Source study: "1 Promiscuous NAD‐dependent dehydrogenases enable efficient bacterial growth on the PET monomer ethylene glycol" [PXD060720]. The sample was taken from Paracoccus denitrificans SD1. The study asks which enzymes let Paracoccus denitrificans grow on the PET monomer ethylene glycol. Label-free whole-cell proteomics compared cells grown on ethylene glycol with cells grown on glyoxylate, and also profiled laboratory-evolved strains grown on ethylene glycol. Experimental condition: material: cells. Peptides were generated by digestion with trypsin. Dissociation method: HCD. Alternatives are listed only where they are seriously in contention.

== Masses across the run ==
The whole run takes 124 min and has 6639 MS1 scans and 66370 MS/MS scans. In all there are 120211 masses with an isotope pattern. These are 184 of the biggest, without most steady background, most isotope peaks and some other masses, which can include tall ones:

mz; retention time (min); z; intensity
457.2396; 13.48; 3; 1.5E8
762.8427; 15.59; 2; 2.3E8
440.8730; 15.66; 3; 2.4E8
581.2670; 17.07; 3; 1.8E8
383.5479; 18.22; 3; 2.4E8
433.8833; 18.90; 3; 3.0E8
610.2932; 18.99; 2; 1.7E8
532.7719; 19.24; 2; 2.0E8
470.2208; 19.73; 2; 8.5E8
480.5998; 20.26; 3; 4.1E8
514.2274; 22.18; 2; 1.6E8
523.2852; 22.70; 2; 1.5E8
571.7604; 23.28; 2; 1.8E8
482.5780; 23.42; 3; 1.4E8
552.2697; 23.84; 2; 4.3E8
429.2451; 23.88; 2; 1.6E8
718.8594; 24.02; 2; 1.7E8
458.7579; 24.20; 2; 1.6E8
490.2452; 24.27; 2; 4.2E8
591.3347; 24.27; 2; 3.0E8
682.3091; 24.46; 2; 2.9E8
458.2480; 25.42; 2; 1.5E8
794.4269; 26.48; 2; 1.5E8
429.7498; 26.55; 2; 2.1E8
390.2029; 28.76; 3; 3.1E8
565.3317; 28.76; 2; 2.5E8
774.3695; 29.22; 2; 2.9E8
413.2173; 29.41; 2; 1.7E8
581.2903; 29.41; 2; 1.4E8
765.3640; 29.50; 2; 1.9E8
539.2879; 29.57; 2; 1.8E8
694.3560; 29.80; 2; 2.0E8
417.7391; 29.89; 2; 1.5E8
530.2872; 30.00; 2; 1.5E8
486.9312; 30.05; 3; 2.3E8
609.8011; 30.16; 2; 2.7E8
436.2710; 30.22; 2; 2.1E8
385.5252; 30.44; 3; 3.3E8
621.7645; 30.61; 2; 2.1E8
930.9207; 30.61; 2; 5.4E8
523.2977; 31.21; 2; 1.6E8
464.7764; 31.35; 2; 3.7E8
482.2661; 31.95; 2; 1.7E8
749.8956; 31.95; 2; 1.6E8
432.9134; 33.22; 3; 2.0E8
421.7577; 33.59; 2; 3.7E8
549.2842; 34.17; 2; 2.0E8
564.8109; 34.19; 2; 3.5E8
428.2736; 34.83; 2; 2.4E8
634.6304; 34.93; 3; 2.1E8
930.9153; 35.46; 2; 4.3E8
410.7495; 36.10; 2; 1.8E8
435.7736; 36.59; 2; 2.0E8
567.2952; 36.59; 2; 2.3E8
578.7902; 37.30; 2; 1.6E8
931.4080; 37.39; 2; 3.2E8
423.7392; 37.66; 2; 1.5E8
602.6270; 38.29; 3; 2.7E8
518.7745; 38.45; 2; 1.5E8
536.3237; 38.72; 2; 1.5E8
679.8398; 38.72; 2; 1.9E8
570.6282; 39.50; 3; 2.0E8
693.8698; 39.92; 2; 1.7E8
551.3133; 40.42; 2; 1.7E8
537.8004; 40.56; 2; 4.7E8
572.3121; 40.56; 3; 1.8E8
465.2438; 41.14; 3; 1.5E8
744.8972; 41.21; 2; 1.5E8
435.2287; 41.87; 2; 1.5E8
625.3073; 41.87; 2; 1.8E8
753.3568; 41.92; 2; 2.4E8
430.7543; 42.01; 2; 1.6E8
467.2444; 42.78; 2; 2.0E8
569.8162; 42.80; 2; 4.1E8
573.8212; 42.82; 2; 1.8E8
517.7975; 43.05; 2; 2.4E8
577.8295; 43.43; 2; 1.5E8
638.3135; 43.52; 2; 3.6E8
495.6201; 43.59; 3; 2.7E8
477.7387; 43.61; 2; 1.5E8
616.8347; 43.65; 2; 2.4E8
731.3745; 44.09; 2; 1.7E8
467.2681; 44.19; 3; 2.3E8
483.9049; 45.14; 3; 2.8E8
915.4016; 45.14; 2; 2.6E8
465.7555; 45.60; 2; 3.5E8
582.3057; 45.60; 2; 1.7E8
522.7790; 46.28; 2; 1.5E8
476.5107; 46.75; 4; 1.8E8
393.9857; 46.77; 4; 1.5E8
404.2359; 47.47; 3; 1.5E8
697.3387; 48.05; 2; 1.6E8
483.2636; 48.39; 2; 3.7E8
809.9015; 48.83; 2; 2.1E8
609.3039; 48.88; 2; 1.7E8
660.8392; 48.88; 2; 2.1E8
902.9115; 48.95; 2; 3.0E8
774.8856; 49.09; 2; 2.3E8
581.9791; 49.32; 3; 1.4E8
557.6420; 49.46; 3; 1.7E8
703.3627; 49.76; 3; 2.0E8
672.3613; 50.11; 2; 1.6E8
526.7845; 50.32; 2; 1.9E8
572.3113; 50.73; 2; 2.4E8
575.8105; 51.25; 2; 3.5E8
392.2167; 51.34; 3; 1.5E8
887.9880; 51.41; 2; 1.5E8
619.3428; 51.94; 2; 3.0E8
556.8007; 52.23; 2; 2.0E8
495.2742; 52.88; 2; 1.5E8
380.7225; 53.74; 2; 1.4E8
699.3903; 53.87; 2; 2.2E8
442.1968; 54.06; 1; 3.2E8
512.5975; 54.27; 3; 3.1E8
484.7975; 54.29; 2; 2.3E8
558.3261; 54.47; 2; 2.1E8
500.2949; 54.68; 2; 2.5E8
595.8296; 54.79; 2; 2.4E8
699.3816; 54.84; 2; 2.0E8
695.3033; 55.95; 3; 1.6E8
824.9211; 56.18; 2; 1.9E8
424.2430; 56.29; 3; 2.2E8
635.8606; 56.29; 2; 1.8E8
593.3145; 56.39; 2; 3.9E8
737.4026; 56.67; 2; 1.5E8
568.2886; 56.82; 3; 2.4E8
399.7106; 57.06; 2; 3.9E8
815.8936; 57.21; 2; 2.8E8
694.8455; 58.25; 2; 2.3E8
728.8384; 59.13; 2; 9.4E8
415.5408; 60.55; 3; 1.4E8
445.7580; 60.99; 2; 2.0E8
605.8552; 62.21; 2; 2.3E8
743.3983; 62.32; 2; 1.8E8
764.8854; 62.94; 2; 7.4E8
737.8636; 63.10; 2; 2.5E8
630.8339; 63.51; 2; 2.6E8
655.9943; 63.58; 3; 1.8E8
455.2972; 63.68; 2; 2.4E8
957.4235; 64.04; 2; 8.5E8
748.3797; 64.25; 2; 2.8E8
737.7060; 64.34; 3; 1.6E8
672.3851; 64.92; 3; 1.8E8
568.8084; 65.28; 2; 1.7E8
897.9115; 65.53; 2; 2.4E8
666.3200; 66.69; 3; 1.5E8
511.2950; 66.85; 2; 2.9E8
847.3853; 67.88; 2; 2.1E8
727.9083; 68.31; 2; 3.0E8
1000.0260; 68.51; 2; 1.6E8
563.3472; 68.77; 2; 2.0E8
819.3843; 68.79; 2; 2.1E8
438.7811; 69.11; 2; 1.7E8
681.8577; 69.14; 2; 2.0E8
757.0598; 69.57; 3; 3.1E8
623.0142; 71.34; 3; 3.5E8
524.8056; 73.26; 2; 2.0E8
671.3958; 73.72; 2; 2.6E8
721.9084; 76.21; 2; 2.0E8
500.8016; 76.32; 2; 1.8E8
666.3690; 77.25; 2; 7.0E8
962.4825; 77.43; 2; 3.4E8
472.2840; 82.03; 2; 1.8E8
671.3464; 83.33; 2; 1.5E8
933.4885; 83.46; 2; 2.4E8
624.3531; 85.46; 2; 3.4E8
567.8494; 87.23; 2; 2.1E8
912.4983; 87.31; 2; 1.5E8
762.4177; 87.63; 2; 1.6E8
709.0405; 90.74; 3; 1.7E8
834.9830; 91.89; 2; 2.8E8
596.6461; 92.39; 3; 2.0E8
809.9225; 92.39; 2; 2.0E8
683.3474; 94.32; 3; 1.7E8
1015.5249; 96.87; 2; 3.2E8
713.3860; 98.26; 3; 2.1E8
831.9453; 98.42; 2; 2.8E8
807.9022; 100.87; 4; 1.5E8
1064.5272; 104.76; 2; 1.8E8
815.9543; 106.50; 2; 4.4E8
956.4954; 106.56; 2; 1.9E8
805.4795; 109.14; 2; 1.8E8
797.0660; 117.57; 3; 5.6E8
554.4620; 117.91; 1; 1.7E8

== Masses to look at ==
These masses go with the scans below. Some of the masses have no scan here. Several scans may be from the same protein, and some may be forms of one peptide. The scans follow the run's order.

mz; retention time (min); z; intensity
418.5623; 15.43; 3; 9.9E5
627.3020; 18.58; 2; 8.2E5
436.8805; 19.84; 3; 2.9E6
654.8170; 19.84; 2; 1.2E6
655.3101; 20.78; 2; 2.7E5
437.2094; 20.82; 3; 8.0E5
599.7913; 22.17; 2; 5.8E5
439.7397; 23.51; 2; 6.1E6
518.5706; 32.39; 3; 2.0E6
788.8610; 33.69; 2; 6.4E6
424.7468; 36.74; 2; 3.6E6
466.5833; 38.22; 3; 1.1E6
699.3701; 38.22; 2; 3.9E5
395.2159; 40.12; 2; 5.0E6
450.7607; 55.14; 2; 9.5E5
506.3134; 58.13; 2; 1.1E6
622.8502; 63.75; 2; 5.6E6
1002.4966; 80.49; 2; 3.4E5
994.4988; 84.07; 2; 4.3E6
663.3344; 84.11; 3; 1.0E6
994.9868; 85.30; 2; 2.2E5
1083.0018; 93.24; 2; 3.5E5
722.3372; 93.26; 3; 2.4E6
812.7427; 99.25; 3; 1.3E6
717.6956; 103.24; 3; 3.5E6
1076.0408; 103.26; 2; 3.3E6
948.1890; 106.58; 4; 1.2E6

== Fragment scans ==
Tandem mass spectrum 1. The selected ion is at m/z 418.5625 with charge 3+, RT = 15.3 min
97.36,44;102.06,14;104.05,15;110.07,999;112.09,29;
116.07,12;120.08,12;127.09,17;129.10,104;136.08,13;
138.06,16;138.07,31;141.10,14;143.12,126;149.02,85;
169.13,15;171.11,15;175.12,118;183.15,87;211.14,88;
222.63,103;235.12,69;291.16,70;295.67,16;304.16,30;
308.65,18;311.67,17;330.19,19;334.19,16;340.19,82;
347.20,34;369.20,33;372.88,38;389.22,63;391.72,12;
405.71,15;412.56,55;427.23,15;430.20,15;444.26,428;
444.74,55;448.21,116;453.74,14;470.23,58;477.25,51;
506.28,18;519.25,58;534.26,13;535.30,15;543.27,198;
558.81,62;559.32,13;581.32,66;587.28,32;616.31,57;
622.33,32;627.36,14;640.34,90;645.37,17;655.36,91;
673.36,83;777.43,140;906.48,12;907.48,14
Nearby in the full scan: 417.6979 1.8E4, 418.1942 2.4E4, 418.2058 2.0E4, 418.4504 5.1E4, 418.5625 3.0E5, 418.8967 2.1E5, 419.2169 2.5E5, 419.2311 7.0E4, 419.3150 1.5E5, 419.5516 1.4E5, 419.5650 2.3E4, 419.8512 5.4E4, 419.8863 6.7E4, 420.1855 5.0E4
Annotation: y1+ +R = 175.12, y3+ +AT = 347.20, y4+ +P = 444.26, y4++ = 222.63, y5+ +H = 581.32, y5++ = 291.16, y7+ +PV = 777.43, y7++ = 389.22, y8+ +E = 906.48, y8++ = 453.74, y10++ +PL = 558.81, y10+++ = 372.88, b2+ +HP = 235.12, b4+ +LE = 477.25, b6+ +PV = 673.36, b7++ +H = 405.71, b8+ +P = 907.48, y4-NH3+ = 427.23, y8-H2O++ = 444.74, b3-H2O+ = 330.19, b6-H2O+ = 655.36, a6+ = 645.37, precursor-H2O+++ = 412.56, PL-CO internal = 183.15, PL internal = 211.14, PVH internal = 334.19, PLE internal = 340.19, imm E = 102.06, imm H = 110.07, imm R-NH3 = 112.09
Top hit: HPLEPVHPATR
How sure: confident, 99%
Source protein: 2-dehydro-3-deoxy-L-arabinonate dehydratase (Pden_4666, A1BB33)
Likely co-fragmented peptide: GLTRPDPAGTDR (3+, m/z 419.22): b2+ = 171.11, y4+ = 448.21, y5+ = 519.25, y6+ = 616.31, b6+ = 640.34

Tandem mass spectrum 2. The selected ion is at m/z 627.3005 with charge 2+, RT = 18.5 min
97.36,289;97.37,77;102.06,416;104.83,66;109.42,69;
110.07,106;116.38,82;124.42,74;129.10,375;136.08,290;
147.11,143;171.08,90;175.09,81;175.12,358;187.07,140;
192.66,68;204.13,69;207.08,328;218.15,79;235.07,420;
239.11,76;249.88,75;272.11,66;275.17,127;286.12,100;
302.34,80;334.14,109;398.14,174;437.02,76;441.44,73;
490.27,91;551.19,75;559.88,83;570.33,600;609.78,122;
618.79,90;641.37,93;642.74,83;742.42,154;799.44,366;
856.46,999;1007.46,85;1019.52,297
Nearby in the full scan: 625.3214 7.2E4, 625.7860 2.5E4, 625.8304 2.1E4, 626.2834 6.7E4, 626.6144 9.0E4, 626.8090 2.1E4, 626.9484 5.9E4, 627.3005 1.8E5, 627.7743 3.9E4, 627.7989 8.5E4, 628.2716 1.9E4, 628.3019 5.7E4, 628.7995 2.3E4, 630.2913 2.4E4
Annotation: y1+ +R = 175.12, y5+ = 570.33, y6+ +A = 641.37, y7+ +T = 742.42, y8+ +G = 799.44, y9+ +G = 856.46, y10+ +Y = 1019.52, b2+ +M(+15.99)S = 235.07, b3+ +Y = 398.14, b2-CH4SO+ = 171.08, b3-CH4SO+ = 334.14, a2+ = 207.08, precursor-NH3++ = 618.79, imm Y = 136.08
Top hit: M(+15.99)SYGGTAPAQVR
How sure: confident, 99%
Source protein: Argininosuccinate lyase (argH, A1B3M0)

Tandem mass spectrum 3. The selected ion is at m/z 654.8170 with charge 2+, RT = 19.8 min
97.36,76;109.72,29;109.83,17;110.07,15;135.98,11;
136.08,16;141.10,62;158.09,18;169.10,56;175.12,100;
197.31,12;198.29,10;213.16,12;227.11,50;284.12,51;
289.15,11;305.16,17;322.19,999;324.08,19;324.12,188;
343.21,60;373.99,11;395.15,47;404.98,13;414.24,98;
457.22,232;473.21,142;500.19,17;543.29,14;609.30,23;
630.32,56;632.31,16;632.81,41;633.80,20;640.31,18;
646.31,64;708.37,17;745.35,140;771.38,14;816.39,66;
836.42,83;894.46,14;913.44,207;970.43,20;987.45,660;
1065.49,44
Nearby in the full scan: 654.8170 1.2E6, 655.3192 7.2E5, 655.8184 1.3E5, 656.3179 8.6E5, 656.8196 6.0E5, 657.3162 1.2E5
Annotation: y1+ +R = 175.12, y2+ +F = 322.19, y5+ +ATD = 609.30, y6+ +V = 708.37, y7+ +Q = 836.42, y9+ +ND = 1065.49, b4+ = 473.21, b7+ +QVA = 771.38, b9+ +TD = 987.45, y1-NH3+ = 158.09, y2-NH3+ = 305.16, b2-NH3+ = 227.11, precursor-NH3++ = 646.31
Top hit: SRNDQVATDFR
How sure: confident, 99%
Source protein: Argininosuccinate lyase (argH, A1B3M0)

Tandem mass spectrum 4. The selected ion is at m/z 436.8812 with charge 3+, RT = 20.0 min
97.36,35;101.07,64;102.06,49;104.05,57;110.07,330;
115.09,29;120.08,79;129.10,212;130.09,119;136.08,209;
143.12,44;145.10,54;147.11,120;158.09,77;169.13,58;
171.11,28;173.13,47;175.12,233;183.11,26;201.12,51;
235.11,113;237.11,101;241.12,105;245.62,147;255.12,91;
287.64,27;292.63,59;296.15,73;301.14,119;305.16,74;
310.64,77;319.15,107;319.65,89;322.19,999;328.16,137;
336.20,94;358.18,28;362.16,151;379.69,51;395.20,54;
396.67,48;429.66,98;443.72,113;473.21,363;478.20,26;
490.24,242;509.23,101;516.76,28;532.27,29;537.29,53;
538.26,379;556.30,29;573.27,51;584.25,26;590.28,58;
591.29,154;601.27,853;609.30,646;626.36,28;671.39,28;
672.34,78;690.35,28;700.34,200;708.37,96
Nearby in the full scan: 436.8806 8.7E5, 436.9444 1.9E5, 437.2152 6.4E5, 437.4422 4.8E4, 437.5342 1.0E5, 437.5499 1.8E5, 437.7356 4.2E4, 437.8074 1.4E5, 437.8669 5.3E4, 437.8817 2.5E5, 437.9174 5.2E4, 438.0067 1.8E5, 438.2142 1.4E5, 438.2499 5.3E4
The same neutral mass as scan 3, in a different charge state and at about the same time. The peaks in common include scan 3's b4+, y1+, y2+, y5+ and y6+.
Annotation: y1+ +R = 175.12, y2+ +F = 322.19, y4+ +TD = 538.26, y5+ +A = 609.30, y6+ +V = 708.37, b3+ +SRN = 358.18, b4+ +D = 473.21, b4++ = 237.11, b5+ +Q = 601.27, b5++ = 301.14, b6+ +V = 700.34, y1-NH3+ = 158.09, y2-NH3+ = 305.16, y5-H2O+ = 591.29, y5-H2O++ = 296.15, y6-H2O+ = 690.35, b5-NH3+ = 584.25, b5-NH3++ = 292.63, a6+ = 672.34, VA-CO internal = 143.12, VA internal = 171.11, imm Q = 101.07, imm F = 120.08
Top hit: SRNDQVATDFR
How sure: confident, 99%
Source protein: Argininosuccinate lyase (argH, A1B3M0)

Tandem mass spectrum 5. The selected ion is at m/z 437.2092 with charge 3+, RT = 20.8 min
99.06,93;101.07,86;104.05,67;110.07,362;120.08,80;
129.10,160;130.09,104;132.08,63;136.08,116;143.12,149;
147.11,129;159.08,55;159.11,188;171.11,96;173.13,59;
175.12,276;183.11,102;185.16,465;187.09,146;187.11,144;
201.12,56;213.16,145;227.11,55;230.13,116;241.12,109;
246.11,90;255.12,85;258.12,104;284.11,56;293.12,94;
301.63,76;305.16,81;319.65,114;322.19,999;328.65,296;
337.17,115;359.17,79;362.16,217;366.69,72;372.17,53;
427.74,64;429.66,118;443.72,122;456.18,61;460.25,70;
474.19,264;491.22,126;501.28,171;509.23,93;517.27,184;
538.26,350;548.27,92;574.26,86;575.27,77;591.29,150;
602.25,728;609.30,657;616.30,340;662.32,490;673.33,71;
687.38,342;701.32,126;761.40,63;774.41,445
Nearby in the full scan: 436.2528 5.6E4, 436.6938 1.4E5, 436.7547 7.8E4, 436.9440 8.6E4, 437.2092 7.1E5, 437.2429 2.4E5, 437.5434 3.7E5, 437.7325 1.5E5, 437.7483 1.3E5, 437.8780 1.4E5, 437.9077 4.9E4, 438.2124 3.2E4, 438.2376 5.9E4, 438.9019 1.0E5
Against scan 4, the neutral mass is about 0.98 Da heavier. Recurring here: scan 4's y1+, y2+, y4+ and y5+. Shifted by that mass, divided by the ion's charge: scan 4's b3+ to 359.17, b4+ to 474.19, b5+ to 602.25, b5++ to 301.63, b6+ to 701.32.
Annotation: y1+ +R = 175.12, y2+ +F = 322.19, y4+ +TD = 538.26, y5+ +A = 609.30, b3+ +SRN(+0.98) = 359.17, b4+ +D = 474.19, b5+ +Q = 602.25, b5++ = 301.63, b6+ +V = 701.32, y2-NH3+ = 305.16, y5-H2O+ = 591.29, b2-NH3+ = 227.11, b4-H2O+ = 456.18, b5-NH3++ = 293.12, a5+ = 574.26, a6+ = 673.33, imm Q = 101.07, imm F = 120.08
Top hit: SRN(+0.98)DQVATDFR
How sure: confident, 99%
Source protein: Argininosuccinate lyase (argH, A1B3M0)

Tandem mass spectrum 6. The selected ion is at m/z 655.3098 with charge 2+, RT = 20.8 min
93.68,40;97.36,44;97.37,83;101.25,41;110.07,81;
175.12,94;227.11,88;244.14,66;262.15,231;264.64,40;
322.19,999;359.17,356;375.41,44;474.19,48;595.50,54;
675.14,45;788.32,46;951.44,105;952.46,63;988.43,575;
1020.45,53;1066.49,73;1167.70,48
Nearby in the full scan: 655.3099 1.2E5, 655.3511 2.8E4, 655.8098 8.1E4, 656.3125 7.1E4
The same neutral mass as scan 5, in a different charge state and at about the same time. Recurring here: scan 5's b3+, b4+, y1+ and y2+.
Annotation: y1+ +R = 175.12, y2+ +F = 322.19, y8+ = 951.44, y9+ +N(+0.98) = 1066.49, b2+ +SR = 244.14, b3+ +N(+0.98) = 359.17, b4+ +D = 474.19, b9+ = 988.43, b2-NH3+ = 227.11
Top hit: SRN(+0.98)DQVATDFR
How sure: confident, 99%
Source protein: Argininosuccinate lyase (argH, A1B3M0)

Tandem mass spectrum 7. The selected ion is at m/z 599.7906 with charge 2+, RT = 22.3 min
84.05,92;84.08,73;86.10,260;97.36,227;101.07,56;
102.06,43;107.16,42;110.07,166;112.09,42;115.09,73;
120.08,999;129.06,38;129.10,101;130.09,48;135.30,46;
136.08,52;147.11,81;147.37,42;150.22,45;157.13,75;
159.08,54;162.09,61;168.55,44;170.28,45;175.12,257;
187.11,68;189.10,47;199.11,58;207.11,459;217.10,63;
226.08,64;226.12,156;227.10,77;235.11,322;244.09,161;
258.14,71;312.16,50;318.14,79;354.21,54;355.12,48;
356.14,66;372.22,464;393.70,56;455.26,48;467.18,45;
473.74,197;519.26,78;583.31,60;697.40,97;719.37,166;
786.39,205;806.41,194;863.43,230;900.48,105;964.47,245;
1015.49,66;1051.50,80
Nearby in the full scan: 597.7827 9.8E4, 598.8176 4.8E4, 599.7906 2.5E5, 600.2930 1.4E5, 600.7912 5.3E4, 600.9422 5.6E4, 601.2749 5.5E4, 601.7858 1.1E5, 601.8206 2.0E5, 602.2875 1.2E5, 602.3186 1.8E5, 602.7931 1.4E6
Annotation: y1+ +K = 147.11, y3+ +PQ = 372.22, y4+ +M(+15.99) = 519.26, y6+ +SI = 719.37, y7+ +S = 806.41, y8+ +G = 863.43, y9+ +T = 964.47, y10+ +S = 1051.50, b2+ +FS = 235.11, y1-H2O+ = 129.10, y1-NH3+ = 130.09, y2-NH3+ = 258.14, y3-H2O+ = 354.21, y4-CH4SO+ = 455.26, y9-CH4SO+ = 900.48, y9-H2O++ = 473.74, b2-H2O+ = 217.10, b3-H2O+ = 318.14, a2+ = 207.11, TG internal = 159.08, PQ internal = 226.12, imm Q-NH3 = 84.05, imm K-NH3 = 84.08, imm L/I = 86.10, imm Q = 101.07, imm F = 120.08
Top hit: FSTGSSIM(+15.99)PQK
How sure: confident, 99%
Source protein: Argininosuccinate lyase (argH, A1B3M0)

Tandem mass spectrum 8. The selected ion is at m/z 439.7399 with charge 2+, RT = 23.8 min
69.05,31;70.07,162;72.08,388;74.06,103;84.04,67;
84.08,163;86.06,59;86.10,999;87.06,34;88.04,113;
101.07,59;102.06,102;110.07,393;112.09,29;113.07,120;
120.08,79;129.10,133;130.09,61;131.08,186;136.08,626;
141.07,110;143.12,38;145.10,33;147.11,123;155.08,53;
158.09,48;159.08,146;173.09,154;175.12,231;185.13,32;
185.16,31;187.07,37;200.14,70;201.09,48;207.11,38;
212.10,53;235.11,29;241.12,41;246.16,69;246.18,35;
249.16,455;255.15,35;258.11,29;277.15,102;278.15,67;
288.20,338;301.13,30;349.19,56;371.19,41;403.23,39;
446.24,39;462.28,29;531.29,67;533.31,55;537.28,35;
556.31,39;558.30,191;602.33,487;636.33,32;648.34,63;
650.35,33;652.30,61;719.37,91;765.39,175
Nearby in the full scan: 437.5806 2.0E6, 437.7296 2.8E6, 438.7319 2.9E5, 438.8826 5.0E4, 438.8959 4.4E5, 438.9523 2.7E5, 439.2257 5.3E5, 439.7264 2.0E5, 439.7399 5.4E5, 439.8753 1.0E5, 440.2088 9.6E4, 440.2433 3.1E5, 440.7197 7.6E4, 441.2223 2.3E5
Annotation: y1+ +R = 175.12, y2+ +I = 288.20, y3+ +D = 403.23, y4+ +Q = 531.29, y5+ +A = 602.33, y6+ +Y = 765.39, b2+ +LY = 277.15, y1-NH3+ = 158.09, a2+ = 249.16, YA-CO internal = 207.11, YA internal = 235.11, imm Q-NH3 = 84.04, imm L/I = 86.10, imm D = 88.04, imm Q = 101.07, imm R-NH3 = 112.09, imm Y = 136.08
Top hit: LYAQDIR
How sure: confident, 99%
Source protein: Argininosuccinate lyase (argH, A1B3M0)

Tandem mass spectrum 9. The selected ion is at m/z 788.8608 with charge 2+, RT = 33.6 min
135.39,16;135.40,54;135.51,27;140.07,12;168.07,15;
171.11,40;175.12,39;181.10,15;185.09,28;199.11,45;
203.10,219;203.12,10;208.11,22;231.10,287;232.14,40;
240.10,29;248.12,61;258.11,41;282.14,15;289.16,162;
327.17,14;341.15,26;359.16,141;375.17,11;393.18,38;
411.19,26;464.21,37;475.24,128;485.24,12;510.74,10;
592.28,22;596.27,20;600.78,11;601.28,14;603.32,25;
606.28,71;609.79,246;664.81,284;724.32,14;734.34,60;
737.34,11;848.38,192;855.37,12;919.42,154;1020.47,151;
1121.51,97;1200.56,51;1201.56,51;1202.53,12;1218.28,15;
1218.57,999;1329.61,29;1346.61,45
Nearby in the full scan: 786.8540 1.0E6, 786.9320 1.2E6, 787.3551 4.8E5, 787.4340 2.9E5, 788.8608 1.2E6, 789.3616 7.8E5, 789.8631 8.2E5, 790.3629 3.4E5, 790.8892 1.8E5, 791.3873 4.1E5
Annotation: y1+ +R = 175.12, y2+ +G = 232.14, y3+ +G = 289.16, y4+ +W = 475.24, y5+ +M = 606.28, y6+ +Q = 734.34, y7+ +N = 848.38, y8+ +A = 919.42, y9+ +T = 1020.47, y9++ = 510.74, y10+ +T = 1121.51, y11+ +P = 1218.57, y11++ = 609.79, b2+ +TE = 231.10, b3+ +Q = 359.16, y11-H2O+ = 1200.56, y11-H2O++ = 600.78, y11-NH3++ = 601.28, y12-H2O++ = 664.81, b3-H2O+ = 341.15, a2+ = 203.10, PT-CO internal = 171.11, PT-H2O internal = 181.10, PT internal = 199.11, EQ-H2O internal = 240.10, EQ internal = 258.11, QPT internal = 327.17, PTTAN internal = 485.24, y11-H2O+ iso1 = 1201.56
Top hit: TEQPTTANQMWGGR
How sure: confident, 99%
Source protein: Argininosuccinate lyase (argH, A1B3M0)

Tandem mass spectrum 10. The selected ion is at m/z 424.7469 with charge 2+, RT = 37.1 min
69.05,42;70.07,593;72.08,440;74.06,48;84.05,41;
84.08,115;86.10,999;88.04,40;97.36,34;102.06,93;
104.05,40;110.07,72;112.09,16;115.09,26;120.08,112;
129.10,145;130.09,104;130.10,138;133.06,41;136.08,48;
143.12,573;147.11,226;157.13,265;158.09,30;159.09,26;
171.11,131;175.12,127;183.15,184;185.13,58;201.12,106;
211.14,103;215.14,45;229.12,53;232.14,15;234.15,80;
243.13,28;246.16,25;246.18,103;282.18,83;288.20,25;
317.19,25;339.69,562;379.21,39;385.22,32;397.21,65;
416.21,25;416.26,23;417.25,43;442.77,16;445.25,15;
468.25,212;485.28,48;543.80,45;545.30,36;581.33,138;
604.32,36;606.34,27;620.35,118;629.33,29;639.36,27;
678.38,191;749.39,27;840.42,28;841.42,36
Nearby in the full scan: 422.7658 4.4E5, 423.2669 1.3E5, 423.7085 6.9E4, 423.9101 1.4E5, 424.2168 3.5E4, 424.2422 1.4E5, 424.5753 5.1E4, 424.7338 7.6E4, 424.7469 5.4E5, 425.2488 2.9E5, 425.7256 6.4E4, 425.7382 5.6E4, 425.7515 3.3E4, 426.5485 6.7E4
Annotation: y1+ +K = 147.11, y2+ +S = 234.15, y3+ +Y = 397.21, y4+ +A = 468.25, y5+ +L = 581.33, y6+ +P = 678.38, y6++ = 339.69, b2+ +GL = 171.11, y1-H2O+ = 129.10, y1-NH3+ = 130.09, a2+ = 143.12, LA-CO internal = 157.13, LP-CO internal = 183.15, LA internal = 185.13, LP internal = 211.14, PLA internal = 282.18, PLAY internal = 445.25, imm P = 70.07, imm K-NH3 = 84.08, imm L/I = 86.10, imm Y = 136.08
Top hit: GLPLAYSK
How sure: confident, 99%
Source protein: Argininosuccinate lyase (argH, A1B3M0)

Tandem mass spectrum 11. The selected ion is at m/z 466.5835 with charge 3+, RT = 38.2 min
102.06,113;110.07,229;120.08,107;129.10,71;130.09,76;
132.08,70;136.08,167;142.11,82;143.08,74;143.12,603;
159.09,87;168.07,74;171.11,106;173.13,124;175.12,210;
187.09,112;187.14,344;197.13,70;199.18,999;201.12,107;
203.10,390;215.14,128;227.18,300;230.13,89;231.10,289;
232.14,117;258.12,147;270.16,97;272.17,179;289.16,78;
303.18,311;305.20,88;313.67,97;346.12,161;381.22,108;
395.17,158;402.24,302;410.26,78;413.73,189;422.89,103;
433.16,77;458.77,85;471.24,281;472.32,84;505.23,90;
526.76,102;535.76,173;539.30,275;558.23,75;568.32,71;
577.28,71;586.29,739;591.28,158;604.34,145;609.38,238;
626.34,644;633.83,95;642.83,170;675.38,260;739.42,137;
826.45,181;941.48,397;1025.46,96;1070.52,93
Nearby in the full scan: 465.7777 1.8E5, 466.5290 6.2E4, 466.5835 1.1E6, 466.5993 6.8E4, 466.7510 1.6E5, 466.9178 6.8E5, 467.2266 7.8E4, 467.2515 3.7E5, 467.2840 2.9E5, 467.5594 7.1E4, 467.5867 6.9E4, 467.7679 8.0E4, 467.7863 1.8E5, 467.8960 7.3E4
Annotation: y1+ +R = 175.12, y2+ +G = 232.14, y3+ +A = 303.18, y4+ +V = 402.24, y5+ +H = 539.30, y5++ = 270.16, y6+ +S = 626.34, y6++ = 313.67, y7+ +L = 739.42, y8+ +S = 826.45, y8++ = 413.73, y9+ +D = 941.48, y9++ = 471.24, y10+ +E = 1070.52, y10++ = 535.76, y11++ +T = 586.29, y12++ +L = 642.83, b2+ +IL = 227.18, y10-H2O++ = 526.76, y11-H2O++ = 577.28, y12-H2O++ = 633.83, a2+ = 199.18, VA-CO internal = 143.12, VA internal = 171.11, SL-CO internal = 173.13, LT-CO internal = 187.14, LT-H2O internal = 197.13, SL internal = 201.12, TE-CO internal = 203.10, LT internal = 215.14, TE internal = 231.10, TED internal = 346.12, TEDS internal = 433.16, imm E = 102.06, imm H = 110.07
Top hit: ILTEDSLSHVAGR
How sure: confident, 99%
Source protein: 2-dehydro-3-deoxy-L-arabinonate dehydratase (Pden_4666, A1BB33)

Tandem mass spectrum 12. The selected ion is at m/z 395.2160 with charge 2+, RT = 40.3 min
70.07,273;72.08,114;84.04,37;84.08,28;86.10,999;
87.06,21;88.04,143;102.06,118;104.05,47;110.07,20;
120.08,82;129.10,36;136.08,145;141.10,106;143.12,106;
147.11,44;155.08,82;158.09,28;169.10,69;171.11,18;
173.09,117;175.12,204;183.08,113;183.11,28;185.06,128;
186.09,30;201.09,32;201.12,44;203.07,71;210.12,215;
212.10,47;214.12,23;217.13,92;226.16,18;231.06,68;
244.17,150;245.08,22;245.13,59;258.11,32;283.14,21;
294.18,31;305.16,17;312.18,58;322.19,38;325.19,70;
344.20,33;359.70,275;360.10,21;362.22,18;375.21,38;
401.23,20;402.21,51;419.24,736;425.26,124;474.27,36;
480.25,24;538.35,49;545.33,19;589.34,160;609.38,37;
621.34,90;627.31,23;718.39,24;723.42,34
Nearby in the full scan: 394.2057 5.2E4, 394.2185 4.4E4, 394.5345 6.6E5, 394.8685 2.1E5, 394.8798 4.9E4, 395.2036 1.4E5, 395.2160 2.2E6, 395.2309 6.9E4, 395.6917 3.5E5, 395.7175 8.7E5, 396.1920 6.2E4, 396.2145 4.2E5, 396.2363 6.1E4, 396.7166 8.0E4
Annotation: y1+ +R = 175.12, y2+ +F = 322.19, y3+ +P = 419.24, y5+ +GL = 589.34, b2+ +EA = 201.09, b3+ +G = 258.11, y1-NH3+ = 158.09, y2-NH3+ = 305.16, y3-H2O+ = 401.23, y3-NH3+ = 402.21, b2-H2O+ = 183.08, a1+ = 102.06, a2+ = 173.09, GL-CO internal = 143.12, GL internal = 171.11, PF-CO internal = 217.13, PF internal = 245.13, imm P = 70.07, imm E-H2O = 84.04, imm L/I = 86.10, imm F = 120.08
Top hit: EAGLPFR
How sure: confident, 99%
Source protein: Argininosuccinate lyase (argH, A1B3M0)
Likely co-fragmented peptide: DDEVNAILHR (3+, m/z 394.53): b2+ = 231.06, y2+ = 312.18, b3+ = 360.10, y3+ = 425.26, y4+ = 538.35, y5+ = 609.38, y6+ = 723.42

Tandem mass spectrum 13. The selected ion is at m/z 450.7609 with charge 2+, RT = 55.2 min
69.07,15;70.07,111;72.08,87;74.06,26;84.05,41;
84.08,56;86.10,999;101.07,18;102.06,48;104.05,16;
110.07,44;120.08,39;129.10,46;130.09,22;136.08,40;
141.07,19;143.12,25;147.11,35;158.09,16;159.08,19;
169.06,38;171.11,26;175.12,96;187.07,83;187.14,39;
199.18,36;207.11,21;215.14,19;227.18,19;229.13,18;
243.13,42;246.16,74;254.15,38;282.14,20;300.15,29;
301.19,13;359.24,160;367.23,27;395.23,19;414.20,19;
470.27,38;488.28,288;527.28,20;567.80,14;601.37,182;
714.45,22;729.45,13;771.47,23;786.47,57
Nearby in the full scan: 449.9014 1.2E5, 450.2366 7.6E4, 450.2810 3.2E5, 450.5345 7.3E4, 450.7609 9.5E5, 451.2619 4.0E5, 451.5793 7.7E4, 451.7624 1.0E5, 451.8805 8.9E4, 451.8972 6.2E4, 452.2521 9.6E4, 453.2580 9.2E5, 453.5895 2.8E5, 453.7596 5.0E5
Annotation: y1+ +R = 175.12, y2+ +A = 246.16, y3+ +L = 359.24, y4+ +E = 488.28, y5+ +L = 601.37, y5++ = 301.19, y6+ +L = 714.45, y7+ +G = 771.47, b2+ +EG = 187.07, b3+ +L = 300.15, y1-NH3+ = 158.09, y2-NH3+ = 229.13, y4-H2O+ = 470.27, b2-H2O+ = 169.06, b3-H2O+ = 282.14, b4-H2O+ = 395.23, a1+ = 102.06, a2+ = 159.08, GL-CO internal = 143.12, GL internal = 171.11, LL-CO internal = 199.18, LE-CO internal = 215.14, LL internal = 227.18, LE internal = 243.13, imm E-H2O = 84.05, imm L/I = 86.10
Top hit: EGLLELAR
How sure: confident, 99%
Source protein: 2-dehydro-3-deoxy-L-arabinonate dehydratase (Pden_4666, A1BB33)

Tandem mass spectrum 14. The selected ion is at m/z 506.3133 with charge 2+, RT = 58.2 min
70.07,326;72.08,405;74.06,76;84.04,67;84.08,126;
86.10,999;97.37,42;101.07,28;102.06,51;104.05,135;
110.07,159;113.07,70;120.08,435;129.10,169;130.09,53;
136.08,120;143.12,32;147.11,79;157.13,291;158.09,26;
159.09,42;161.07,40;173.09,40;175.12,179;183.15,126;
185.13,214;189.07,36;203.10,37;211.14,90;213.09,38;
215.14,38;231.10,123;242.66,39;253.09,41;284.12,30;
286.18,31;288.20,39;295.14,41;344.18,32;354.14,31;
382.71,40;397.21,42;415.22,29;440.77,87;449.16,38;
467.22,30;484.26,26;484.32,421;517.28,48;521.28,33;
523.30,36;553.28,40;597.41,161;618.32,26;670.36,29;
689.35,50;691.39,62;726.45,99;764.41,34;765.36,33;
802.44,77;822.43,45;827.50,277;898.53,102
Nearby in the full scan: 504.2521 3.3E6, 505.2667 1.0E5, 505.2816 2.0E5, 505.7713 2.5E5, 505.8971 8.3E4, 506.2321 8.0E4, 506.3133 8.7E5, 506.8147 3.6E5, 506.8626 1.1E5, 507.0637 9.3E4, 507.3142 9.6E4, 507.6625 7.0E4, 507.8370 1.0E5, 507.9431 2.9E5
Annotation: y1+ +R = 175.12, y4+ +PLV = 484.32, y4++ = 242.66, y5+ +L = 597.41, y6+ +E = 726.45, y7+ +T = 827.50, y8+ +A = 898.53, b2+ +LA = 185.13, b3+ +T = 286.18, b4+ +E = 415.22, y1-NH3+ = 158.09, y8-H2O++ = 440.77, b4-H2O+ = 397.21, a2+ = 157.13, AT internal = 173.09, LP-CO internal = 183.15, TE-CO internal = 203.10, LP internal = 211.14, TE-H2O internal = 213.09, TE internal = 231.10, TEL internal = 344.18, imm P = 70.07, imm V = 72.08, imm T = 74.06, imm E-H2O = 84.04, imm L/I = 86.10, imm E = 102.06
Top hit: LATELPLVR
How sure: confident, 99%
Source protein: 2-dehydro-3-deoxy-L-arabinonate dehydratase (Pden_4666, A1BB33)

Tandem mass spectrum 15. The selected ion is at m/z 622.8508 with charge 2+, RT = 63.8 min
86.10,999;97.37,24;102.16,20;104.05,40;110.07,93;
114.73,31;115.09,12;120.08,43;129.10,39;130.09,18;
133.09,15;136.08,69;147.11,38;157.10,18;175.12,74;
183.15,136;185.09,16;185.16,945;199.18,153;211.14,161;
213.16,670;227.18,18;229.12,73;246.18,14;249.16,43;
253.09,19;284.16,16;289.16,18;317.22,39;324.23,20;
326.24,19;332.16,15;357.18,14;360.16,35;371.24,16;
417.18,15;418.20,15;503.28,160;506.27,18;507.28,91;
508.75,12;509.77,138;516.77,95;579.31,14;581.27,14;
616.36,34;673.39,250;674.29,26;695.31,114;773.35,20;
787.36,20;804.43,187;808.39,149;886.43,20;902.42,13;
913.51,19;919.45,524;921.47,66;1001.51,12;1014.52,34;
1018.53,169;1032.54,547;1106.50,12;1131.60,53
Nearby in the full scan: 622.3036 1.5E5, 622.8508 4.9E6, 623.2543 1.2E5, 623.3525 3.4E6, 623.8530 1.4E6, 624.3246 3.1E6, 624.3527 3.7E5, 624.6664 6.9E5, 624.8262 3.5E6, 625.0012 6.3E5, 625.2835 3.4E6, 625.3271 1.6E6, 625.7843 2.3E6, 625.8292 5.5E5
Annotation: y1+ +R = 175.12, y2+ +N = 289.16, y3+ +E = 418.20, y4+ +Y = 581.27, y5+ +N = 695.31, y6+ +I = 808.39, y7+ +L = 921.47, y8+ +P = 1018.53, y8++ = 509.77, y9+ +L = 1131.60, b2+ +IL = 227.18, b3+ +P = 324.23, y8-NH3+ = 1001.51, a2+ = 199.18, imm L/I = 86.10, imm Y = 136.08
Top hit: ILPLINYENR
How sure: confident, 99%
Source protein: 2-dehydro-3-deoxy-L-arabinonate dehydratase (Pden_4666, A1BB33)
Likely co-fragmented peptide: IVLNMGIGEAVK (2+, m/z 622.36): y1+ = 147.11, b2+ = 213.16, y2+ = 246.18, y3+ = 317.22, b3+ = 326.24, y5+ = 503.28, y6+ = 616.36, y7+ = 673.39, y8+ = 804.43

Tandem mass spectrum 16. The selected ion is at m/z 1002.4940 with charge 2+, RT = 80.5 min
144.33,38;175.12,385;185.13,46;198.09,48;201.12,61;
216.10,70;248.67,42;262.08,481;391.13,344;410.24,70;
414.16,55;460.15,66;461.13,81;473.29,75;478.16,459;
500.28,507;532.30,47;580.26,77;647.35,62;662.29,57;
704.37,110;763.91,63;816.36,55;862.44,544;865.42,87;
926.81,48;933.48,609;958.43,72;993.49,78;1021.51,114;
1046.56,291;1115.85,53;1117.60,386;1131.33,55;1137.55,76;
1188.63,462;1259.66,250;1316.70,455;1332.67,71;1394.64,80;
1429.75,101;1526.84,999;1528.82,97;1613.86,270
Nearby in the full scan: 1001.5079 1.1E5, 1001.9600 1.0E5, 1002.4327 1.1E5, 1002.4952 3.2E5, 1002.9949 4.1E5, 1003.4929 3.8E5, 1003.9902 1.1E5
Annotation: y1+ +R = 175.12, y4+ +PID = 500.28, y5+ +F = 647.35, y6+ +G = 704.37, y8+ +GT = 862.44, y9+ +A = 933.48, y10+ +L = 1046.56, y11+ +A = 1117.60, y12+ +A = 1188.63, y13+ +A = 1259.66, y14+ +G = 1316.70, y16+ +PL = 1526.84, y16++ = 763.91, y17+ +S = 1613.86, b2+ +M(+15.99)N = 262.08, b3+ +E = 391.13, b4+ +S = 478.16, b8+ = 816.36, b10+ +AA = 958.43, b2-CH4SO+ = 198.09, b4-CH4SO+ = 414.16, b4-H2O+ = 460.15, b4-NH3+ = 461.13, precursor-H2O++ = 993.49, AL internal = 185.13, GTG internal = 216.10, PLGAA internal = 410.24
Top hit: M(+15.99)NESPLGAAALAGTGFPIDR
How sure: confident, 99%
Source protein: Argininosuccinate lyase (argH, A1B3M0)

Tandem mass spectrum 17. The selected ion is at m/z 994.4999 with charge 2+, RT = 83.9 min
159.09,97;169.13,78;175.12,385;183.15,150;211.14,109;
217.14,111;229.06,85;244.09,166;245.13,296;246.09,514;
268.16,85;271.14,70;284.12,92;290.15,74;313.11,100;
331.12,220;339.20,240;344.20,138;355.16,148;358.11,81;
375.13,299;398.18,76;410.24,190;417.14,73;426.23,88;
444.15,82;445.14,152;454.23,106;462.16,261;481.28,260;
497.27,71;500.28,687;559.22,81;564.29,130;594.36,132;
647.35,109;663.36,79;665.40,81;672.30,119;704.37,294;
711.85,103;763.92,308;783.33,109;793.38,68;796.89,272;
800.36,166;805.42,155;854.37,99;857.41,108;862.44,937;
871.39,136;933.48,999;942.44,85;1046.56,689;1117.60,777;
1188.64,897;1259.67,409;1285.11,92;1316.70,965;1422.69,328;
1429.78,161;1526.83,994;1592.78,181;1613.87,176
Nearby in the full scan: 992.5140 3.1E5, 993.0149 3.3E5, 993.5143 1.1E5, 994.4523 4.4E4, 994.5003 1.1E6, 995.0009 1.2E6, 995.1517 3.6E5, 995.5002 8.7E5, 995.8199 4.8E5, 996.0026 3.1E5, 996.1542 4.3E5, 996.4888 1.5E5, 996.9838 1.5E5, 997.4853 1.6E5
Relative to scan 16, this peptide measures about 15.99 Da lighter. Recurring here: scan 16's y10+, y11+, y12+, y13+, y14+, y16+, y16++ and y17+. Shifted by that mass: scan 16's b2+ to 246.09, b3+ to 375.13, b4+ to 462.16, b8+ to 800.36, b10+ to 942.44.
Annotation: y1+ +R = 175.12, y2+ +D = 290.15, y4+ +PI = 500.28, y5+ +F = 647.35, y6+ +G = 704.37, y7+ +T = 805.42, y8+ +G = 862.44, y9+ +A = 933.48, y10+ +L = 1046.56, y11+ +A = 1117.60, y12+ +A = 1188.64, y13+ +A = 1259.67, y14+ +G = 1316.70, y15+ +L = 1429.78, y16+ +P = 1526.83, y16++ = 763.92, y17+ +S = 1613.87, b2+ +MN = 246.09, b3+ +E = 375.13, b4+ +S = 462.16, b5+ +P = 559.22, b6+ +L = 672.30, b8+ +GA = 800.36, b9+ +A = 871.39, b10+ +A = 942.44, b2-NH3+ = 229.06, b3-NH3+ = 358.11, b4-H2O+ = 444.15, b4-NH3+ = 445.14, b8-NH3+ = 783.33, b9-NH3+ = 854.37, PL-CO internal = 183.15, PL internal = 211.14, NE internal = 244.09, PLG internal = 268.16, GAAA internal = 271.14, NES-H2O internal = 313.11, NES internal = 331.12, PLGA internal = 339.20, PLGAA internal = 410.24, PLGAAA internal = 481.28
Top hit: MNESPLGAAALAGTGFPIDR
How sure: confident, 99%
Source protein: Argininosuccinate lyase (argH, A1B3M0)

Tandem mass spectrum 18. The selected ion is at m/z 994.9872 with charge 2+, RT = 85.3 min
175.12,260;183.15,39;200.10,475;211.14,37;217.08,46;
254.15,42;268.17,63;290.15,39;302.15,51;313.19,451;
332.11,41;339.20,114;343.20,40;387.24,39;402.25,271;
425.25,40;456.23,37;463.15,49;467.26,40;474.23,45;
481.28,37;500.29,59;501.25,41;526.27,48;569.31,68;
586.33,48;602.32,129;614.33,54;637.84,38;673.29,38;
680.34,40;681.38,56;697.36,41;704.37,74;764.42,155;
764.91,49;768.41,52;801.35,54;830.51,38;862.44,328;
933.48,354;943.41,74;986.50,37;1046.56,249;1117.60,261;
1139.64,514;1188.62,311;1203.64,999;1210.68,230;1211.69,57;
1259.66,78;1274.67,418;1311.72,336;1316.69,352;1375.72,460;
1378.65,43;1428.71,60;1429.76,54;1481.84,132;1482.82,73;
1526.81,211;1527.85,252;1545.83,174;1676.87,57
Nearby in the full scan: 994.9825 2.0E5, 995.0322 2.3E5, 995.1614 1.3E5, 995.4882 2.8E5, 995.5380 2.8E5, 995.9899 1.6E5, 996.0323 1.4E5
Compared with scan 17, the neutral mass is about 0.97 Da heavier. Recurring here: that scan's y9+, y10+, y11+, y12+, y13+, y14+, y15+ and y16+. Moved by the same mass: scan 17's b4+ to 463.15, b6+ to 673.29, b8+ to 801.35, b10+ to 943.41.
Annotation: y1+ +R = 175.12, y2+ +D = 290.15, y4+ +PI = 500.29, y6+ +GF = 704.37, y8+ +GT = 862.44, y9+ +A = 933.48, y10+ +L = 1046.56, y11+ +A = 1117.60, y12+ +A = 1188.62, y13+ +A = 1259.66, y14+ +G = 1316.69, y15+ +L = 1429.76, y16+ +P = 1526.81, b4+ = 463.15, b6+ +PL = 673.29, b8+ +GA = 801.35, b10+ +AA = 943.41, GAA internal = 200.10, PLG internal = 268.17, GFP internal = 302.15, LGAA internal = 313.19, N(+0.98)ES internal = 332.11, PLGA internal = 339.20, PLGAAA internal = 481.28
Top hit: MN(+0.98)ESPLGAAALAGTGFPIDR
How sure: confident, 98%
Source protein: Argininosuccinate lyase (argH, A1B3M0)

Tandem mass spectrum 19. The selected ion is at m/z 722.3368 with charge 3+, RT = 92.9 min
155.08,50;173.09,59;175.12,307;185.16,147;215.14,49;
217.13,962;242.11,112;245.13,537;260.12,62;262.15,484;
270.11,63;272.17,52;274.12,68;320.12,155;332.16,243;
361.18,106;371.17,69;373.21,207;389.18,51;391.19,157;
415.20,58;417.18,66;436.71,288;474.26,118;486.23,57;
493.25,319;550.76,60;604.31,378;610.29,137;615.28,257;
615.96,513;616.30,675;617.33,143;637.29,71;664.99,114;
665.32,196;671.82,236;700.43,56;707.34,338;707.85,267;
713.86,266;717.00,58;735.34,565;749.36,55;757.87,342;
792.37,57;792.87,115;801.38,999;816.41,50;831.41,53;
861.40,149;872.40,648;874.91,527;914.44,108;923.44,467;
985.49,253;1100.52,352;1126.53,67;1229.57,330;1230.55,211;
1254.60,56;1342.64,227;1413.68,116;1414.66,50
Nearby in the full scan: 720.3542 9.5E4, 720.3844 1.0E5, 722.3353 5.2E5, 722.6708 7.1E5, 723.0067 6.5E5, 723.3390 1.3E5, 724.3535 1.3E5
Annotation: y1+ +R = 175.12, y2+ +S = 262.15, y3+ +E = 391.19, y5+ +NV = 604.31, y6+ +M = 735.34, y7+ +H = 872.40, y7++ = 436.71, y8+ +I = 985.49, y8++ = 493.25, y9+ +D = 1100.52, y9++ = 550.76, y10+ +E = 1229.57, y10++ = 615.28, y11+ +L = 1342.64, y11++ = 671.82, y12+ +A = 1413.68, y12++ = 707.34, y13++ +T = 757.87, y14++ +S = 801.38, y15++ +F = 874.91, y16++ +P = 923.44, y16+++ = 615.96, y17+++ +F = 664.99, b3+ +GDF = 320.12, b4+ +P = 417.18, y2-NH3+ = 245.13, y13-NH3++ = 749.36, y14-H2O++ = 792.37, y14-NH3++ = 792.87, y16-H2O++ = 914.44, a4+ = 389.18, TA-H2O internal = 155.08, TA internal = 173.09, STA-H2O internal = 242.11, STA internal = 260.12, PFS internal = 332.16, STAL internal = 373.21, PFSTAL internal = 617.33, y16+++ iso1 = 616.30, y17+++ iso1 = 665.32
Top hit: GDFPFSTALEDIHMNVESR
How sure: confident, 99%
Source protein: Argininosuccinate lyase (argH, A1B3M0)

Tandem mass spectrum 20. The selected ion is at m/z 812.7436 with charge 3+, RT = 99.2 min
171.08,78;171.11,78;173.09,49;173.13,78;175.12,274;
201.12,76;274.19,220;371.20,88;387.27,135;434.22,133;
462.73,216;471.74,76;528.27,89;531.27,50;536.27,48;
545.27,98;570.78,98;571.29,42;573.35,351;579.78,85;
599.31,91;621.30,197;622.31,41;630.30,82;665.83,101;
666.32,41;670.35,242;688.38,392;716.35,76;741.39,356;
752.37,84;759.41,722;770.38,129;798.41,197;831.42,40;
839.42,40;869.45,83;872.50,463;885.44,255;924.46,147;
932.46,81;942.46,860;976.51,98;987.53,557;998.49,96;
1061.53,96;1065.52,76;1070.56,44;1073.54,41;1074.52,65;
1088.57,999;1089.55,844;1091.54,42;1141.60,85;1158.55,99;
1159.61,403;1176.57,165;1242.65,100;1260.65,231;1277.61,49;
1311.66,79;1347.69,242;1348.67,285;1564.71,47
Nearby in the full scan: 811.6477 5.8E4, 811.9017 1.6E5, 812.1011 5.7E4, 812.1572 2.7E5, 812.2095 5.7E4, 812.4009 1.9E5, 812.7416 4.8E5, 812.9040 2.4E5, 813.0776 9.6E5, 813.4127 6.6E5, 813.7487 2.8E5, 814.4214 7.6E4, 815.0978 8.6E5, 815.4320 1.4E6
Annotation: y1+ +R = 175.12, y2+ +V = 274.19, y3+ +L = 387.27, y4+ +W = 573.35, y5+ +D = 688.38, y6+ +A = 759.41, y7+ +L = 872.50, y8+ +D = 987.53, y9+ +T = 1088.57, y10+ +A = 1159.61, y11+ +T = 1260.65, y12+ +S = 1347.69, b4+ = 528.27, b5+ +A = 599.31, b6+ +A = 670.35, b7+ +A = 741.39, b7++ = 371.20, b8+ +G = 798.41, b9+ +S = 885.44, b10+ +G = 942.46, b10++ = 471.74, b11++ +F = 545.27, b12+ +S = 1176.57, b13+ +T = 1277.61, b16+ +ATD = 1564.71, b17++ +L = 839.42, y9-H2O+ = 1070.56, y10-H2O+ = 1141.60, y11-H2O+ = 1242.65, y11-NH3++ = 622.31, b9-H2O++ = 434.22, b10-H2O+ = 924.46, b10-H2O++ = 462.73, b11-H2O++ = 536.27, b12-H2O+ = 1158.55, b12-H2O++ = 579.78, b13-H2O++ = 630.30, b14-NH3++ = 666.32, b15-H2O++ = 716.35, TA internal = 173.09
Top hit: ERLEAAAGSGFSTATDLADWLVR
How sure: confident, 99%
Source protein: Argininosuccinate lyase (argH, A1B3M0)

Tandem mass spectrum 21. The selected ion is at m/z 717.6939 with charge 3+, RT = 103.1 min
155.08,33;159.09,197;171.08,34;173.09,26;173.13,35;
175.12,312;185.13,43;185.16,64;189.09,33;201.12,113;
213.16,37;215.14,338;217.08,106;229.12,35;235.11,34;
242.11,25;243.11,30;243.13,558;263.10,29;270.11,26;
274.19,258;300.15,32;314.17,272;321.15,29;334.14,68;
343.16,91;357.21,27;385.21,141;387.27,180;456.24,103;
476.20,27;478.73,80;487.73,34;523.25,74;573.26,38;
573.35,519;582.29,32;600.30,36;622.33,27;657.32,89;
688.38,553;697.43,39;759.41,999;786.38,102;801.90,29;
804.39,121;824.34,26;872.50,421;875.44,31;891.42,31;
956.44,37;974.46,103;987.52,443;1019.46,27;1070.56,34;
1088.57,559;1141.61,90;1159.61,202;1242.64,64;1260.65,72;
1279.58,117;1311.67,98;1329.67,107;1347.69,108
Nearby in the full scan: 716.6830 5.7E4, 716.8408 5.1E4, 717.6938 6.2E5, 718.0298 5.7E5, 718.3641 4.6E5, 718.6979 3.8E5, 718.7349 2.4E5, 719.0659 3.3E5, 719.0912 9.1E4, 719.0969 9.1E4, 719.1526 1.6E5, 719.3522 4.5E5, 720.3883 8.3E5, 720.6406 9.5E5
Relative to scan 20, this peptide measures about 285.15 Da lighter. Shared peaks include scan 20's y5+, y6+, y7+, y8+, y9+, y10+, y11+ and y12+. Shifted by that mass: scan 20's b5+ to 314.17 (b3+ here), b6+ to 385.21 (b4+ here), b7+ to 456.24 (b5+ here), b9+ to 600.30 (b7+ here), b10+ to 657.32 (b8+ here).
Annotation: y1+ +R = 175.12, y2+ +V = 274.19, y3+ +L = 387.27, y4+ +W = 573.35, y5+ +D = 688.38, y6+ +A = 759.41, y7+ +L = 872.50, y8+ +D = 987.52, y9+ +T = 1088.57, y10+ +A = 1159.61, y11+ +T = 1260.65, y12+ +S = 1347.69, b2+ +LE = 243.13, b3+ +A = 314.17, b4+ +A = 385.21, b5+ +A = 456.24, b7+ +GS = 600.30, b8+ +G = 657.32, b9+ +F = 804.39, b10+ +S = 891.42, b14+ = 1279.58, y9-H2O+ = 1070.56, y10-H2O+ = 1141.61, y11-H2O+ = 1242.64, y12-H2O+ = 1329.67, b7-H2O+ = 582.29, b9-H2O+ = 786.38, b11-H2O+ = 974.46, a2+ = 215.14, a4+ = 357.21, TA-H2O internal = 155.08, ST-H2O internal = 171.08, TA internal = 173.09, LA internal = 185.13, LV-CO internal = 185.16, ST internal = 189.09, DL-CO internal = 201.12, LV internal = 213.16, TD internal = 217.08, DL internal = 229.12, FS internal = 235.11, DLA internal = 300.15, EAAA internal = 343.16, imm W = 159.09
Top hit: LEAAAGSGFSTATDLADWLVR
How sure: confident, 99%
Source protein: Argininosuccinate lyase (argH, A1B3M0)

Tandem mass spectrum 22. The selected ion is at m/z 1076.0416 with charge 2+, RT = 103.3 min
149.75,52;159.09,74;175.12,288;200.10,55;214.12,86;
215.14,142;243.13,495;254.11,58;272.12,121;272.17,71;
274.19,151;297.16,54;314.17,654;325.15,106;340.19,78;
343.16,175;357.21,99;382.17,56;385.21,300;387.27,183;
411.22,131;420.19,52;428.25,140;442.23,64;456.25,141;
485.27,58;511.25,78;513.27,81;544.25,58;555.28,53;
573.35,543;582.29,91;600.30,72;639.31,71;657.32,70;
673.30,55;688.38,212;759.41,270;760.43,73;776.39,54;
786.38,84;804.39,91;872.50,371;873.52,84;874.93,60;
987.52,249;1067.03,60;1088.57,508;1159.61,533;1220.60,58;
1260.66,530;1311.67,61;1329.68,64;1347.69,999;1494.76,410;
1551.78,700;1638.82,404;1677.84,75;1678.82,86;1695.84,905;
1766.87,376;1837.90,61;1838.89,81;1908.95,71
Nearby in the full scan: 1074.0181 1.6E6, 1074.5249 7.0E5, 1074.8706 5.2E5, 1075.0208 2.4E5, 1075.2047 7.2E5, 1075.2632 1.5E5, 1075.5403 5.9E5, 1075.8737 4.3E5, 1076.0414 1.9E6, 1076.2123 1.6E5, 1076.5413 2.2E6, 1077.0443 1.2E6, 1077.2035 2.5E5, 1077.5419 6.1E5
The same neutral mass as scan 21, in a different charge state and at about the same time. Shared peaks include scan 21's y5+, y6+, y7+, y8+, y9+, y10+, y11+ and y12+.
Annotation: y1+ +R = 175.12, y2+ +V = 274.19, y3+ +L = 387.27, y4+ +W = 573.35, y5+ +D = 688.38, y6+ +A = 759.41, y7+ +L = 872.50, y8+ +D = 987.52, y9+ +T = 1088.57, y10+ +A = 1159.61, y11+ +T = 1260.66, y12+ +S = 1347.69, y13+ +F = 1494.76, y14+ +G = 1551.78, y14++ = 776.39, y15+ +S = 1638.82, y16+ +G = 1695.84, y17+ +A = 1766.87, y18+ +A = 1837.90, y19+ +A = 1908.95, b2+ +LE = 243.13, b3+ +A = 314.17, b4+ +A = 385.21, b5+ +A = 456.25, b6+ +G = 513.27, b7+ +S = 600.30, b8+ +G = 657.32, b9+ +F = 804.39, y12-H2O+ = 1329.68, y16-H2O+ = 1677.84, y16-NH3+ = 1678.82, y17-H2O++ = 874.93, b7-H2O+ = 582.29, b8-H2O+ = 639.31, b9-H2O+ = 786.38, a2+ = 215.14, a4+ = 357.21, a5+ = 428.25, a6+ = 485.27, precursor-H2O++ = 1067.03, AAG internal = 200.10, AAA internal = 214.12, EAA-H2O internal = 254.11, EAA internal = 272.12, EAAA internal = 343.16, imm W = 159.09, y18+ iso1 = 1838.89
Top hit: LEAAAGSGFSTATDLADWLVR
How sure: confident, 99%
Source protein: Argininosuccinate lyase (argH, A1B3M0)

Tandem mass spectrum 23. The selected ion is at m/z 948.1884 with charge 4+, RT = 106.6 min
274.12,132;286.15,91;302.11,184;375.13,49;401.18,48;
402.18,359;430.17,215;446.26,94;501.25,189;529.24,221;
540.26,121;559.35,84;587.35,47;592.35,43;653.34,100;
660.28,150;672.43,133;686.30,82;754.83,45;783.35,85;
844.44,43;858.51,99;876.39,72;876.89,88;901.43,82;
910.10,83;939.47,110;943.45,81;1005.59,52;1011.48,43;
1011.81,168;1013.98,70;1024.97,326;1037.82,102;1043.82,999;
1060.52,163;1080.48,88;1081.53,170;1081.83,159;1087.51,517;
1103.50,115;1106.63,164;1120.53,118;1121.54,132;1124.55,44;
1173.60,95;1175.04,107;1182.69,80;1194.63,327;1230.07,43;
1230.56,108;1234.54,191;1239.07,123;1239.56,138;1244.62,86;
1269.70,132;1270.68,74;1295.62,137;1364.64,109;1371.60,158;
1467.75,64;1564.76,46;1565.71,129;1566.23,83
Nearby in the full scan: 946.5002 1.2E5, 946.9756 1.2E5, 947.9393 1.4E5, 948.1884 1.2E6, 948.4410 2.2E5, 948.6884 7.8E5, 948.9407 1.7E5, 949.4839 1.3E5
Annotation: y7+ = 901.43, y9+ +MA = 1103.50, y10+ +M = 1234.54, y11+ +H = 1371.60, y11++ = 686.30, y12++ +H = 754.83, y13++ +G = 783.35, y14++ +W = 876.39, y17++ +PVT = 1024.97, y20++ +TAQ = 1175.04, y21++ +Q = 1239.07, y22++ +L = 1295.62, y24+++ +TH = 943.45, y26+++ +GF = 1011.48, y27+++ +P = 1043.82, y28+++ +M = 1087.51, y29+++ +V = 1120.53, b4+ = 430.17, b5+ +V = 529.24, b6+ +M = 660.28, y18-NH3++ = 1080.48, y21-H2O++ = 1230.07, y21-NH3++ = 1230.56, a4+ = 402.18, a5+ = 501.25, DW-CO internal = 274.12, WV internal = 286.15, DW internal = 302.11, DWV internal = 401.18, PGFTH internal = 540.26, PGFTHL internal = 653.34, y14++ iso1 = 876.89, y26+++ iso1 = 1011.81
Top hit: GADWVMPGFTHLQTAQPVTWGHHMMAYVEMFGR via the M+1 peak
How sure: fairly confident, 95%
Source protein: Argininosuccinate lyase (argH, A1B3M0)

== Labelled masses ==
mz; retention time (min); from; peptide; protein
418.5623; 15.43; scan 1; HPLEPVHPATR; 2-dehydro-3-deoxy-L-arabinonate dehydratase (A1BB33)
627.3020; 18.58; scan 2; M(+15.99)SYGGTAPAQVR; argH
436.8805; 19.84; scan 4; SRNDQVATDFR; argH
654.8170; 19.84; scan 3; SRNDQVATDFR; argH
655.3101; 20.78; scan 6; SRN(+0.98)DQVATDFR; argH
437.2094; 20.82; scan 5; SRN(+0.98)DQVATDFR; argH
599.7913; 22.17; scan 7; FSTGSSIM(+15.99)PQK; argH
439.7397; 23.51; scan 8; LYAQDIR; argH
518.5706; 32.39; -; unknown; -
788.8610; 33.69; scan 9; TEQPTTANQMWGGR; argH
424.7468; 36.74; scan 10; GLPLAYSK; argH
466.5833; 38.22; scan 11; ILTEDSLSHVAGR; 2-dehydro-3-deoxy-L-arabinonate dehydratase (A1BB33)
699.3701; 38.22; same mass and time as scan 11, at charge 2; ILTEDSLSHVAGR; 2-dehydro-3-deoxy-L-arabinonate dehydratase (A1BB33)
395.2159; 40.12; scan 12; EAGLPFR; argH
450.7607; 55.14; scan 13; EGLLELAR; 2-dehydro-3-deoxy-L-arabinonate dehydratase (A1BB33)
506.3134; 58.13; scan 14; LATELPLVR; 2-dehydro-3-deoxy-L-arabinonate dehydratase (A1BB33)
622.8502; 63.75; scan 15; ILPLINYENR; 2-dehydro-3-deoxy-L-arabinonate dehydratase (A1BB33)
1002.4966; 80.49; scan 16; M(+15.99)NESPLGAAALAGTGFPIDR; argH
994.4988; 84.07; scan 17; MNESPLGAAALAGTGFPIDR; argH
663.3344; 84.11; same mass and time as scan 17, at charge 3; MNESPLGAAALAGTGFPIDR; argH
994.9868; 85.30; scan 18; MN(+0.98)ESPLGAAALAGTGFPIDR; argH
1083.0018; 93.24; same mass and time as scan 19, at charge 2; GDFPFSTALEDIHMNVESR; argH
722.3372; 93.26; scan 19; GDFPFSTALEDIHMNVESR; argH
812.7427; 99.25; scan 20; ERLEAAAGSGFSTATDLADWLVR; argH
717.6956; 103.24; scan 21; LEAAAGSGFSTATDLADWLVR; argH
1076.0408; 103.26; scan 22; LEAAAGSGFSTATDLADWLVR; argH
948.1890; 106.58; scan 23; GADWVMPGFTHLQTAQPVTWGHHMMAYVEMFGR via the M+1 peak; argH

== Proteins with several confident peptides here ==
- Scans 1, 11, 13, 14 and 15: 5 peptides of 2-dehydro-3-deoxy-L-arabinonate dehydratase (Pden_4666, A1BB33). These scans cover residues 65-77, 161-169, 248-257 and 281-299 of its 310 residues.
- Scans 2, 3, 4, 5, 6, 7, 8, 9, 10, 12, 16, 17, 18, 19, 20, 21, 22 and 23: 12 peptides of Argininosuccinate lyase (argH, A1B3M0). These scans cover residues 2-15, 37-43, 80-98, 115-125, 153-185, 197-216, 280-290, 319-326, 361-390 and 443-454 of its 469 residues.